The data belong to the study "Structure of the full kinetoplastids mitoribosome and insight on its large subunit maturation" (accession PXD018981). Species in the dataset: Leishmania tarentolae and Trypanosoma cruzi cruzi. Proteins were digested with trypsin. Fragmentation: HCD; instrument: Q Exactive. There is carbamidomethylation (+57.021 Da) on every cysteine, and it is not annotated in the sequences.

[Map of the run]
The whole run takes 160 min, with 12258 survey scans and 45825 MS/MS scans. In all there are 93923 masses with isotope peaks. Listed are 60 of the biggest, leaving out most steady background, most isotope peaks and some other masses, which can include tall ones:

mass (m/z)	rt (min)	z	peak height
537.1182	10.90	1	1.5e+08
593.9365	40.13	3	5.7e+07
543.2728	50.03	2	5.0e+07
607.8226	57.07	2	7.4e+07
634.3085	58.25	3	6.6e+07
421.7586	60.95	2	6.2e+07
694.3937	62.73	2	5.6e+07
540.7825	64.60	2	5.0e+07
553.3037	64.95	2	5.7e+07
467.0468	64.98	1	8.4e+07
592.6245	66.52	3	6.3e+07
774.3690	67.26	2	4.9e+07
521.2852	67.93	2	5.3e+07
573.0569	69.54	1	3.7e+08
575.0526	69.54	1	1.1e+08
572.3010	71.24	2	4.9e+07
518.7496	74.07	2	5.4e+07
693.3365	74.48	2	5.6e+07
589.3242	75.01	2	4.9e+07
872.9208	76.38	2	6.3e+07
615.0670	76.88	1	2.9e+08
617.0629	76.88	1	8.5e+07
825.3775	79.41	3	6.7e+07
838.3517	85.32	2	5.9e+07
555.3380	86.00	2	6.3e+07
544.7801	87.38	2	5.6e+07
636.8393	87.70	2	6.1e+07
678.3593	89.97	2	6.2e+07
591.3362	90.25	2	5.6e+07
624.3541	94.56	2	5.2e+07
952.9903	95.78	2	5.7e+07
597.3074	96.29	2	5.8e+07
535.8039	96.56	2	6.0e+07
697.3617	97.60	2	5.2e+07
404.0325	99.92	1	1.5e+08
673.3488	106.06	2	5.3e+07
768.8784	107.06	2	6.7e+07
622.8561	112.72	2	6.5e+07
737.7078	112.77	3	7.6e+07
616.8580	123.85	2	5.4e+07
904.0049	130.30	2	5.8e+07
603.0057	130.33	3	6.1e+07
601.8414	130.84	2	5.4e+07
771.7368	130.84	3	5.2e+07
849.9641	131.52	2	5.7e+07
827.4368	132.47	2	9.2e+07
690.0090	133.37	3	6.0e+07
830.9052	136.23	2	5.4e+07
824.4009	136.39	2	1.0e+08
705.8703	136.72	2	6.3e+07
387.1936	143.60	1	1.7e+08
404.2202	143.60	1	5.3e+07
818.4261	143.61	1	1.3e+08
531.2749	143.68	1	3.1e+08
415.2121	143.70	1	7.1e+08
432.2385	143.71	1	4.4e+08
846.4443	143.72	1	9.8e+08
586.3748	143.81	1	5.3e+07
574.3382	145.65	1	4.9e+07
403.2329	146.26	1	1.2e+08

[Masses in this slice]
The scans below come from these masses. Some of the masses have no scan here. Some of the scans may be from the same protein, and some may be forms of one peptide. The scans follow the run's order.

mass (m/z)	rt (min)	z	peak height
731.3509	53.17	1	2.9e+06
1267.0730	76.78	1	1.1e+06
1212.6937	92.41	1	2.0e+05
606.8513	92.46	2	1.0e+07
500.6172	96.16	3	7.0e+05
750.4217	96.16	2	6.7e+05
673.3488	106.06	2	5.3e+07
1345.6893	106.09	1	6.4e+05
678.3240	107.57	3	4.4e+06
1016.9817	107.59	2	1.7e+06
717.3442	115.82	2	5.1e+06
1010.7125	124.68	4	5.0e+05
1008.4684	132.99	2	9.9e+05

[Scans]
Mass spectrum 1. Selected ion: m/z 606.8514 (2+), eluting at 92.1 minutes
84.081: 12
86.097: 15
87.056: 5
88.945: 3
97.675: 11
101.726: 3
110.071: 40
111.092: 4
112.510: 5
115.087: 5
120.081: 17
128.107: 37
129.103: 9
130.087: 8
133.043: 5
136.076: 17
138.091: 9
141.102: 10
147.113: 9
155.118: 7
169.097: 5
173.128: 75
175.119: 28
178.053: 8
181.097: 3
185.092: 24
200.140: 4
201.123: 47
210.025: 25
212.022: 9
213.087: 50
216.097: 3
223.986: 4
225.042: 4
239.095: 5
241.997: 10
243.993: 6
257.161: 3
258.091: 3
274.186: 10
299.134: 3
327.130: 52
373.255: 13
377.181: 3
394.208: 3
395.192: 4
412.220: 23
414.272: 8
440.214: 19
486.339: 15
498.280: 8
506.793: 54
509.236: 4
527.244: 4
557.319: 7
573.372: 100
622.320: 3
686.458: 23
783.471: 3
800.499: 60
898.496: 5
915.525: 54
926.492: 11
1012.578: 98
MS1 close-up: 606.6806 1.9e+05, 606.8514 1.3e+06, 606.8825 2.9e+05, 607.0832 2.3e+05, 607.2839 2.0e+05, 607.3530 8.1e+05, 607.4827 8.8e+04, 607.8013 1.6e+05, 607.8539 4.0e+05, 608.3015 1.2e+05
Peak identities: 175.119 y(1); 274.186 y(2); 373.255 y(3); 486.339 y(4); 573.372 y(5); 686.458 y(6); 800.499 y(7); 915.525 y(8); 1012.578 y(9); 506.793 y(9)++; 557.319 y(10)++; 201.123 b(2); 527.244 b(5); 257.161 y(2)-NH3; 783.471 y(7)-NH3; 898.496 y(8)-NH3; 498.280 y(9)-NH3++; 395.192 b(4)-H2O; 509.236 b(5)-H2O; 622.320 b(6)-H2O; 173.128 a(2); 185.092 PD-CO internal; 213.087 PD internal; 327.130 PDN internal; 440.214 PDNI internal; 86.097 immonium L/I; 87.056 immonium N
Matches:
#1 VTPDNISLVVR, probability 99%

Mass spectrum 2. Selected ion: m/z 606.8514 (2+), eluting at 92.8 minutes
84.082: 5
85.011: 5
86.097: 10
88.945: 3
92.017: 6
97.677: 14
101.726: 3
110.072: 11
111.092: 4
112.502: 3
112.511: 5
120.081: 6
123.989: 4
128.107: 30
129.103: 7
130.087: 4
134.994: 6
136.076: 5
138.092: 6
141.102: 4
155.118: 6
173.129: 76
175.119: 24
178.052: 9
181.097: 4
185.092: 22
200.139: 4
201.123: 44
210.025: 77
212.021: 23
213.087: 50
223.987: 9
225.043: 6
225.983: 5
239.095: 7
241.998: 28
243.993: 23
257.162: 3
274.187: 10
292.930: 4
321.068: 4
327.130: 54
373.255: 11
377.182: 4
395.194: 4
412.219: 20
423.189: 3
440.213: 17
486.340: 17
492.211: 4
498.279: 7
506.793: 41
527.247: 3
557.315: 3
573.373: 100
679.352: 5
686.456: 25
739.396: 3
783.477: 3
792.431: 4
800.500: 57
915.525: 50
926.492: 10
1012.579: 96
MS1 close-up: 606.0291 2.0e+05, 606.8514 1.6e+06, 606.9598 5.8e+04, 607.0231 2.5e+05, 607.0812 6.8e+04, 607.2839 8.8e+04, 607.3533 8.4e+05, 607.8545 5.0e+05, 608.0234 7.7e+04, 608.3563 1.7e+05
The same precursor as scan 1. Recurring here: scan 1's y(4), y(5), y(6), y(7), y(8), y(9), y(9)++ and y(10)++.
Peak identities: 175.119 y(1); 274.187 y(2); 373.255 y(3); 486.340 y(4); 573.373 y(5); 686.456 y(6); 800.500 y(7); 915.525 y(8); 1012.579 y(9); 506.793 y(9)++; 557.315 y(10)++; 201.123 b(2); 527.247 b(5); 257.162 y(2)-NH3; 783.477 y(7)-NH3; 498.279 y(9)-NH3++; 395.194 b(4)-H2O; 173.129 a(2); 185.092 PD-CO internal; 213.087 PD internal; 327.130 PDN internal; 440.213 PDNI internal; 86.097 immonium L/I
Matches:
#1 VTPDNISLVVR, probability 99%

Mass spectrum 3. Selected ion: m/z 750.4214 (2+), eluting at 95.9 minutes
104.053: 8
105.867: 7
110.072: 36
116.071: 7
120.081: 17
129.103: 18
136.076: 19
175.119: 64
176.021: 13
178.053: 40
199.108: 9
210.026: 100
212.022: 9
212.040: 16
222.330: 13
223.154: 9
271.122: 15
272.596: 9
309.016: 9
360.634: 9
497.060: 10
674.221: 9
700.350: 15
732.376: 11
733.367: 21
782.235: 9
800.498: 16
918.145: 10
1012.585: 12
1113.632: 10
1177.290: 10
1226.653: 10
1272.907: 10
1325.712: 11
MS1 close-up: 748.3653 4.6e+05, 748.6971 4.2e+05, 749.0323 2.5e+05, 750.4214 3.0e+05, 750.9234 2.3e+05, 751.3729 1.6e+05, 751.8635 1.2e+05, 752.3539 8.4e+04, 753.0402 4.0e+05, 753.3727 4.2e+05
Compared with scan 1, this peptide measures about 287.14 Da heavier. Recurring here: scan 1's y(1), y(7) and y(9).
Peak identities: 175.119 y(1); 800.498 y(7); 1012.585 y(9); 1113.632 y(10); 700.350 b(6); 1226.653 b(11); 1325.712 b(12); 271.122 b(2)-NH3; 104.053 immonium M
Matches:
#1 MRVTPDNISLVVR, probability 90%

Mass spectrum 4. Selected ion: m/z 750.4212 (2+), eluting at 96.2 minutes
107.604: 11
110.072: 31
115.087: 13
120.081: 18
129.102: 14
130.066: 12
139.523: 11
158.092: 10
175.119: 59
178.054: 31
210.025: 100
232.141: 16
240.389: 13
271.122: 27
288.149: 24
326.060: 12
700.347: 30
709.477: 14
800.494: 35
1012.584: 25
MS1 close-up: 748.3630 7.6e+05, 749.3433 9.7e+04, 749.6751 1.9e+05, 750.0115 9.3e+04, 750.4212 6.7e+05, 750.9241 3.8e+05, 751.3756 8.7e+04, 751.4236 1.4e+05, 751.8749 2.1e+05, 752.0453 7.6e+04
The same precursor as scan 3 and at about the same time. Shared peaks include that scan's b(6), y(1), y(7) and y(9).
Peak identities: 175.119 y(1); 800.494 y(7); 1012.584 y(9); 288.149 b(2); 700.347 b(6); 158.092 y(1)-NH3; 271.122 b(2)-NH3
Matches:
#1 MRVTPDNISLVVR, probability 90%

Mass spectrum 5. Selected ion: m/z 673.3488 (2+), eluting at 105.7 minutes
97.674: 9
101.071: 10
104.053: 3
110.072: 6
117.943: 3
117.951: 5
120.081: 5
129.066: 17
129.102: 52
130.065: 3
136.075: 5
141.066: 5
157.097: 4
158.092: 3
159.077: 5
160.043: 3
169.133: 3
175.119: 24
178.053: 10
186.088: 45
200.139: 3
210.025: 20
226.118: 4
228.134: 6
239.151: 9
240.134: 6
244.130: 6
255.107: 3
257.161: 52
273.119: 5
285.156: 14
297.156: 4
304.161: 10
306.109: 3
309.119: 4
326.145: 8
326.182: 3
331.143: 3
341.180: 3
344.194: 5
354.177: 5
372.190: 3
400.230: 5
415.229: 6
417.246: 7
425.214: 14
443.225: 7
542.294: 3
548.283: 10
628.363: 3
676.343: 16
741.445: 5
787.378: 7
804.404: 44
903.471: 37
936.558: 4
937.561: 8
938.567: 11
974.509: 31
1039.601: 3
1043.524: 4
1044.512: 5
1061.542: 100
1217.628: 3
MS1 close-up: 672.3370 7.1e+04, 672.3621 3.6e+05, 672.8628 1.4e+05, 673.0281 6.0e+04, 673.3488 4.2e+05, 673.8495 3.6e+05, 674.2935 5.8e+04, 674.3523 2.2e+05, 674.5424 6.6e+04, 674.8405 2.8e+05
Peak identities: 175.119 y(1); 304.161 y(2); 417.246 y(3); 548.283 y(4); 676.343 y(5); 804.404 y(6); 903.471 y(7); 974.509 y(8); 1061.542 y(9); 1217.628 y(11); 129.066 b(2); 186.088 b(3); 285.156 b(4); 372.190 b(5); 443.225 b(6); 542.294 b(7); 787.378 y(6)-NH3; 1043.524 y(9)-H2O; 1044.512 y(9)-NH3; 354.177 b(5)-H2O; 425.214 b(6)-H2O; 101.071 a(2); 158.092 a(3); 257.161 a(4); 344.194 a(5); 415.229 a(6); 129.102 GV-CO internal; 141.066 SA-H2O internal; 157.097 GV internal; 159.077 SA internal; 200.139 VQ-CO internal; 226.118 GVS-H2O internal; 228.134 VQ internal; 244.130 GVS internal; 104.053 immonium M
Matches:
#1 GAGVSAVQQMLER, probability 99%

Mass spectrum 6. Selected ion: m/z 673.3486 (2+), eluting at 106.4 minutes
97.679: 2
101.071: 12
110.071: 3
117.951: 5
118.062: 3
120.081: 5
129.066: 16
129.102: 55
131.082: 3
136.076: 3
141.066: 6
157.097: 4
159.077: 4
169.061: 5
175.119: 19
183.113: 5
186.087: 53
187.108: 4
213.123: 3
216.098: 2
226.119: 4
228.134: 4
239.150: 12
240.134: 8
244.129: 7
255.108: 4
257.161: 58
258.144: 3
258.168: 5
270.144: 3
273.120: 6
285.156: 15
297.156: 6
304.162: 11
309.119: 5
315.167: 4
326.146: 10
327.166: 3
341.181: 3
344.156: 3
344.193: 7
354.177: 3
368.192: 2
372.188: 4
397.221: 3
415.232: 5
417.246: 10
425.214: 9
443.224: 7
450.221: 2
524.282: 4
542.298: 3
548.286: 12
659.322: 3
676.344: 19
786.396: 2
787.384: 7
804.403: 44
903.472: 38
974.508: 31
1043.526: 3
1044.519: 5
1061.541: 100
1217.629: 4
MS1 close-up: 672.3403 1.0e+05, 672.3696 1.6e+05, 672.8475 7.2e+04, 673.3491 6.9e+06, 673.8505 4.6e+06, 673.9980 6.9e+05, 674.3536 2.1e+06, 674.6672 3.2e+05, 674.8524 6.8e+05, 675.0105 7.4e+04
Same precursor as scan 5. The peaks in common include scan 5's y(3), y(4), y(5), y(6), y(7), y(8), y(9) and y(11).
Peak identities: 175.119 y(1); 304.162 y(2); 417.246 y(3); 548.286 y(4); 676.344 y(5); 804.403 y(6); 903.472 y(7); 974.508 y(8); 1061.541 y(9); 1217.629 y(11); 129.066 b(2); 186.087 b(3); 285.156 b(4); 372.188 b(5); 443.224 b(6); 542.298 b(7); 659.322 y(5)-NH3; 786.396 y(6)-H2O; 787.384 y(6)-NH3; 1043.526 y(9)-H2O; 1044.519 y(9)-NH3; 354.177 b(5)-H2O; 425.214 b(6)-H2O; 524.282 b(7)-H2O; 101.071 a(2); 257.161 a(4); 344.193 a(5); 415.232 a(6); 129.102 GV-CO internal; 131.082 SA-CO internal; 141.066 SA-H2O internal; 157.097 GV internal; 159.077 SA internal; 187.108 VS internal; 226.119 GVS-H2O internal; 228.134 VQ internal; 240.134 VSA-H2O internal; 244.129 GVS internal; 258.144 VSA internal; 315.167 AGVS internal
Matches:
#1 GAGVSAVQQMLER, probability 99%

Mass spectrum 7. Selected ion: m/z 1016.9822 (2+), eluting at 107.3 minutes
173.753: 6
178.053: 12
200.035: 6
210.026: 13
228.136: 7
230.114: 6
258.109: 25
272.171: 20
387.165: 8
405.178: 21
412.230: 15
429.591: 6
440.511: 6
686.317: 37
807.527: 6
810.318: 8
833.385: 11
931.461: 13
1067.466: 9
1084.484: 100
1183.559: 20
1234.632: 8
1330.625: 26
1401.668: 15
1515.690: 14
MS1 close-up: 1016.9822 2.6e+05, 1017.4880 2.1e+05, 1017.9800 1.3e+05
Peak identities: 412.230 y(3); 1084.484 y(9); 1183.559 y(10); 1330.625 y(11); 1401.668 y(12); 1515.690 y(13); 258.109 b(2); 405.178 b(3); 1067.466 y(9)-NH3; 387.165 b(3)-H2O; 686.317 b(6)-NH3; 833.385 b(7)-NH3; 931.461 b(8)-H2O; 230.114 a(2); 228.136 LN internal
Matches:
#1 QEFLNAFVPVCSNDHQK, probability 99%

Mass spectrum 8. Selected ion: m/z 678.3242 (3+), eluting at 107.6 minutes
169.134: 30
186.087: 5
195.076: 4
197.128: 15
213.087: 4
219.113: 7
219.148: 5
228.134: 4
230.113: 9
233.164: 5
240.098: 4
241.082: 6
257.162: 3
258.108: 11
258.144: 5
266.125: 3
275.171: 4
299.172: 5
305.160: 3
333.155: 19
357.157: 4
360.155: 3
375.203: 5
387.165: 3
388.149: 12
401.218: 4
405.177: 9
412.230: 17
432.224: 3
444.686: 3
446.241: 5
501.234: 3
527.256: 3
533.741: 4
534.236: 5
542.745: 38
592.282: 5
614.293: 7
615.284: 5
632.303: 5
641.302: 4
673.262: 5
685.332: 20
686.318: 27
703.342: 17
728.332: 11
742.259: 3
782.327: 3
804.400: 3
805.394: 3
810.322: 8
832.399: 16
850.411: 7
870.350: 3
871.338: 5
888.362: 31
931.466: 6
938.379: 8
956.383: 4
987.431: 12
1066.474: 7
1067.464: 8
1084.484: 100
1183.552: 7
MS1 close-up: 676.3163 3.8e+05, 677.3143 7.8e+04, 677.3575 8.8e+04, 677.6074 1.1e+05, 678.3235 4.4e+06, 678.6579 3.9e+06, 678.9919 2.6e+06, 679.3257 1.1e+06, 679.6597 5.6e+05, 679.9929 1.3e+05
Same neutral mass as scan 7, in a different charge state and at about the same time. The peaks in common include scan 7's b(2), b(3), y(3), y(9) and y(10).
Peak identities: 275.171 y(2); 412.230 y(3); 527.256 y(4); 641.302 y(5); 728.332 y(6); 888.362 y(7); 444.686 y(7)++; 987.431 y(8); 1084.484 y(9); 542.745 y(9)++; 1183.552 y(10); 592.282 y(10)++; 258.108 b(2); 405.177 b(3); 632.303 b(5); 703.342 b(6); 850.411 b(7); 257.162 y(2)-H2O; 258.144 y(2)-NH3; 870.350 y(7)-H2O; 871.338 y(7)-NH3; 1066.474 y(9)-H2O; 1067.464 y(9)-NH3; 533.741 y(9)-H2O++; 534.236 y(9)-NH3++; 240.098 b(2)-H2O; 241.082 b(2)-NH3; 387.165 b(3)-H2O; 388.149 b(3)-NH3; 501.234 b(4)-NH3; 614.293 b(5)-H2O; 615.284 b(5)-NH3; 685.332 b(6)-H2O; 686.318 b(6)-NH3; 832.399 b(7)-H2O; 931.466 b(8)-H2O; 230.113 a(2); 169.134 VP-CO internal; 186.087 NA internal; 197.128 VP internal; 219.113 AF internal; 228.134 LN internal; 266.125 HQ internal; 299.172 LNA internal; 333.155 NAF internal; 357.157 PVC internal; 375.203 FLN internal; 432.224 NAFV internal; 446.241 FLNA internal; 673.262 PVCSND internal
Matches:
#1 QEFLNAFVPVCSNDHQK, probability 99%

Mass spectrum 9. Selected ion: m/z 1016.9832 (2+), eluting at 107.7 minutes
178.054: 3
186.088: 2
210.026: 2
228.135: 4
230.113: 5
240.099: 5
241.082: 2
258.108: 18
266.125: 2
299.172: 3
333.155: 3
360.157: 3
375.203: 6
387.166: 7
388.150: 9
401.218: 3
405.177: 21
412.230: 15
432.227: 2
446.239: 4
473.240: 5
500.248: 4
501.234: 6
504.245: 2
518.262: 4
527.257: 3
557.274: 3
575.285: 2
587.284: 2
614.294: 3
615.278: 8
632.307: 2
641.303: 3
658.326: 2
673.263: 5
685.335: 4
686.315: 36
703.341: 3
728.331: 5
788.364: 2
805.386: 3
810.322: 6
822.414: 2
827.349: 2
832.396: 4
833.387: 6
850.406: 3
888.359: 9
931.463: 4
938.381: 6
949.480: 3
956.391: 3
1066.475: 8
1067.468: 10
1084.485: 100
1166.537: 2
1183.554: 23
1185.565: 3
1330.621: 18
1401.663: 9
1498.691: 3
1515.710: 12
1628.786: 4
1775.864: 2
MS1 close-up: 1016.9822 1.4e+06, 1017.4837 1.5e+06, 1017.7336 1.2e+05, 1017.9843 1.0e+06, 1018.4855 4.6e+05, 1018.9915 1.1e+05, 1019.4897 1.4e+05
Same neutral mass as scan 8, at another charge and at about the same time. Shared peaks include scan 8's b(7), y(3), y(4), y(5), y(6), y(7), y(9) and y(10).
Peak identities: 412.230 y(3); 527.257 y(4); 641.303 y(5); 728.331 y(6); 888.359 y(7); 1084.485 y(9); 1183.554 y(10); 1330.621 y(11); 1401.663 y(12); 1515.710 y(13); 1628.786 y(14); 1775.864 y(15); 258.108 b(2); 405.177 b(3); 518.262 b(4); 632.307 b(5); 703.341 b(6); 850.406 b(7); 949.480 b(8); 1066.475 y(9)-H2O; 1067.468 y(9)-NH3; 1166.537 y(10)-NH3; 240.099 b(2)-H2O; 241.082 b(2)-NH3; 387.166 b(3)-H2O; 388.150 b(3)-NH3; 500.248 b(4)-H2O; 501.234 b(4)-NH3; 614.294 b(5)-H2O; 615.278 b(5)-NH3; 685.335 b(6)-H2O; 686.315 b(6)-NH3; 832.396 b(7)-H2O; 833.387 b(7)-NH3; 931.463 b(8)-H2O; 230.113 a(2); 822.414 a(7); 186.088 NA internal; 228.135 LN internal; 266.125 HQ internal; 299.172 LNA internal; 333.155 NAF internal; 375.203 FLN internal; 432.227 NAFV internal; 446.239 FLNA internal; 504.245 EFLN internal; 673.263 PVCSND internal
Matches:
#1 QEFLNAFVPVCSNDHQK, probability 99%

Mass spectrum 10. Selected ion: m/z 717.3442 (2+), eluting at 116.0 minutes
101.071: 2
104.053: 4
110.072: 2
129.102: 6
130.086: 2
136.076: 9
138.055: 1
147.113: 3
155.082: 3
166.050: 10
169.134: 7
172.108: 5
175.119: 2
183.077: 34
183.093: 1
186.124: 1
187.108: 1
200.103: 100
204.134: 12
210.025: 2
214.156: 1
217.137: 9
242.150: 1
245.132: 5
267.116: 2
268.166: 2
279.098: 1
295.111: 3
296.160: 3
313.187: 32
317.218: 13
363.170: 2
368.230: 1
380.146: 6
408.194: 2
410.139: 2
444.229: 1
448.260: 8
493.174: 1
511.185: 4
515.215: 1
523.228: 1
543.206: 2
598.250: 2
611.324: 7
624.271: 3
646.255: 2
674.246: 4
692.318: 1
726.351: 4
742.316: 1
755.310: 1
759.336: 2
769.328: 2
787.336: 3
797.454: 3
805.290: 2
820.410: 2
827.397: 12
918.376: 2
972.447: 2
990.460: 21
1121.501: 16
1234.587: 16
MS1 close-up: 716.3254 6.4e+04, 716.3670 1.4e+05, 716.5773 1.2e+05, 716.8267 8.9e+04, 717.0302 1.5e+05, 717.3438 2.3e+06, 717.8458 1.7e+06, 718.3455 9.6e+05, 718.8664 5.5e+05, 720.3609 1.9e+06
Peak identities: 147.113 y(1); 204.134 y(2); 317.218 y(3); 448.260 y(4); 611.324 y(5); 726.351 y(6); 827.397 y(7); 990.460 y(8); 1121.501 y(9); 1234.587 y(10); 200.103 b(2); 313.187 b(3); 444.229 b(4); 129.102 y(1)-H2O; 130.086 y(1)-NH3; 186.124 y(2)-H2O; 187.108 y(2)-NH3; 972.447 y(8)-H2O; 183.077 b(2)-NH3; 296.160 b(3)-NH3; 172.108 a(2); 214.156 QL-CO internal; 217.137 LM-CO internal; 242.150 QL internal; 245.132 LM internal; 267.116 MY-CO internal; 279.098 DY internal; 295.111 MY internal; 380.146 YTD internal; 408.194 LMY internal; 410.139 DYM internal; 511.185 MYTD internal; 543.206 YTDY internal; 101.071 immonium Q; 104.053 immonium M; 136.076 immonium Y
Matches:
#1 AQLMYTDYMLGK, probability 99%

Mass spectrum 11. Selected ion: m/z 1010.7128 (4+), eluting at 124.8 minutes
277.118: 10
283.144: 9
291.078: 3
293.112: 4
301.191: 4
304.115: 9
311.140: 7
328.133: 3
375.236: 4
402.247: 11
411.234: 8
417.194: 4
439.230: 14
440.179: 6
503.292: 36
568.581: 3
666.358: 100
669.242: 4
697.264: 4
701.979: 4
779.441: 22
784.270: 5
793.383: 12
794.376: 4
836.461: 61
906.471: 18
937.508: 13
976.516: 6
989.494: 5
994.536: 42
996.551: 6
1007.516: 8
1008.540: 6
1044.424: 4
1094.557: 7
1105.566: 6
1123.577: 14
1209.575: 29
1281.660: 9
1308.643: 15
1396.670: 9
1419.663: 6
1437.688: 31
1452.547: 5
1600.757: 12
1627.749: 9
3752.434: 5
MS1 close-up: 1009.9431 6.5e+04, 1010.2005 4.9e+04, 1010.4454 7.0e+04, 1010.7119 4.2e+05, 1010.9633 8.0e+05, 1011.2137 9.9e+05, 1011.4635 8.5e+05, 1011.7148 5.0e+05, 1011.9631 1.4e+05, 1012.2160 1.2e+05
Peak identities: 402.247 y(3); 503.292 y(4); 666.358 y(5); 779.441 y(6); 836.461 y(7); 937.508 y(8); 994.536 y(9); 1123.577 y(10); 1281.660 y(12); 1396.670 y(13); 1627.749 y(15); 439.230 b(4); 793.383 b(7); 906.471 b(8); 1007.516 b(9); 1094.557 b(10); 1209.575 b(11); 1308.643 b(12); 1437.688 b(13); 1600.757 b(14); 976.516 y(9)-H2O; 1105.566 y(10)-H2O; 989.494 b(9)-H2O; 1419.663 b(13)-H2O; 411.234 a(4); 277.118 FE internal; 283.144 YF-CO internal; 293.112 EY internal; 304.115 TSD internal; 311.140 YF internal; 440.179 EYF internal
Matches:
#1 ISTHPEQLTSDVEYFEVDNAHCADGTEGTGIYTQVR, probability 99%

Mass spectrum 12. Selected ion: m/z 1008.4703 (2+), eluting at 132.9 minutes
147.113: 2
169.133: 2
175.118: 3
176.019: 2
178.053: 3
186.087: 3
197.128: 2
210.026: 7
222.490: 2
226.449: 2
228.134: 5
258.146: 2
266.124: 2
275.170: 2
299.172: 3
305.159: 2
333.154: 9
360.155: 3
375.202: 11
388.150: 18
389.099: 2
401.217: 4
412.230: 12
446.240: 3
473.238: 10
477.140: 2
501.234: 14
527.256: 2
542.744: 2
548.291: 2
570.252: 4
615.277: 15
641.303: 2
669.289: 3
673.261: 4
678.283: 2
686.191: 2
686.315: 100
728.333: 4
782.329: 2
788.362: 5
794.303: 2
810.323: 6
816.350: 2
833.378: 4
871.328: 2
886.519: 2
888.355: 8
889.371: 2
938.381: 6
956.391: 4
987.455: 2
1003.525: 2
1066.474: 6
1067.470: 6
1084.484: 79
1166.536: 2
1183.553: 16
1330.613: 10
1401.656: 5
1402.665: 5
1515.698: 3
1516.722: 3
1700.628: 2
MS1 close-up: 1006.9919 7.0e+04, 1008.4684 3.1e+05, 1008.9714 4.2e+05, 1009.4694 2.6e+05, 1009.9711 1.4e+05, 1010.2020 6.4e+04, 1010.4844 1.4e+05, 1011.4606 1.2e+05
Relative to scan 7, the neutral mass is about 17.02 Da lighter. Recurring here: scan 7's y(3), y(9), y(10), y(11), y(12) and y(13). Shifted by that mass: that scan's b(3) to 388.150.
Peak identities: 147.113 y(1); 275.170 y(2); 412.230 y(3); 527.256 y(4); 641.303 y(5); 728.333 y(6); 888.355 y(7); 1084.484 y(9); 542.744 y(9)++; 1183.553 y(10); 1330.613 y(11); 1401.656 y(12); 1515.698 y(13); 388.150 b(3); 501.234 b(4); 615.277 b(5); 686.315 b(6); 833.378 b(7); 258.146 y(2)-NH3; 871.328 y(7)-NH3; 1066.474 y(9)-H2O; 1166.536 y(10)-NH3; 669.289 b(6)-NH3; 816.350 b(7)-NH3; 360.155 a(3); 473.238 a(4); 169.133 VP-CO internal; 186.087 NA internal; 197.128 VP internal; 228.134 LN internal; 266.124 HQ internal; 299.172 LNA internal; 333.154 NAF internal; 375.202 FLN internal; 446.240 FLNA internal; 477.140 CSND internal; 673.261 PVCSND internal; 1067.470 y(9)-H2O iso1; 1402.665 y(12) iso1
Matches:
#1 (pyro)-QEFLNAFVPVCSNDHQK, probability 99%

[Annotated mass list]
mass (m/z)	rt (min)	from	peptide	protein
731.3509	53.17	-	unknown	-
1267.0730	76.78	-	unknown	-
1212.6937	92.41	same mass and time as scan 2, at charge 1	VTPDNISLVVR	Uncharacterized protein (A0A640KCQ4)
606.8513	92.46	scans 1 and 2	VTPDNISLVVR	Uncharacterized protein (A0A640KCQ4)
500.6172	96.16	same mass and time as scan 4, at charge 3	MRVTPDNISLVVR	Uncharacterized protein (A0A640KCQ4)
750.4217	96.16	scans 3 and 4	MRVTPDNISLVVR	Uncharacterized protein (A0A640KCQ4)
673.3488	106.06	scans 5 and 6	GAGVSAVQQMLER	Uncharacterized protein (A0A640KCQ4)
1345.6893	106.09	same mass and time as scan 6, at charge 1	GAGVSAVQQMLER	Uncharacterized protein (A0A640KCQ4)
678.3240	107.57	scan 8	QEFLNAFVPVCSNDHQK	Uncharacterized protein (A0A640KCQ4)
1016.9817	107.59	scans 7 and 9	QEFLNAFVPVCSNDHQK	Uncharacterized protein (A0A640KCQ4)
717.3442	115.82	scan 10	AQLMYTDYMLGK	Uncharacterized protein (A0A640KCQ4)
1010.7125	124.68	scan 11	ISTHPEQLTSDVEYFEVDNAHCADGTEGTGIYTQVR	Uncharacterized protein (A0A640KCQ4)
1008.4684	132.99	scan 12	(pyro)-QEFLNAFVPVCSNDHQK	Uncharacterized protein (A0A640KCQ4)

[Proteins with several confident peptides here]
- Scans 1, 2, 3, 4, 5, 6, 7, 8, 9, 10, 11 and 12: 6 peptides of Uncharacterized protein (LtaPh_1612200, A0A640KCQ4). These scans cover residues 1281-1293, 1345-1357, 1409-1437 and 1456-1491 of its 1813 residues.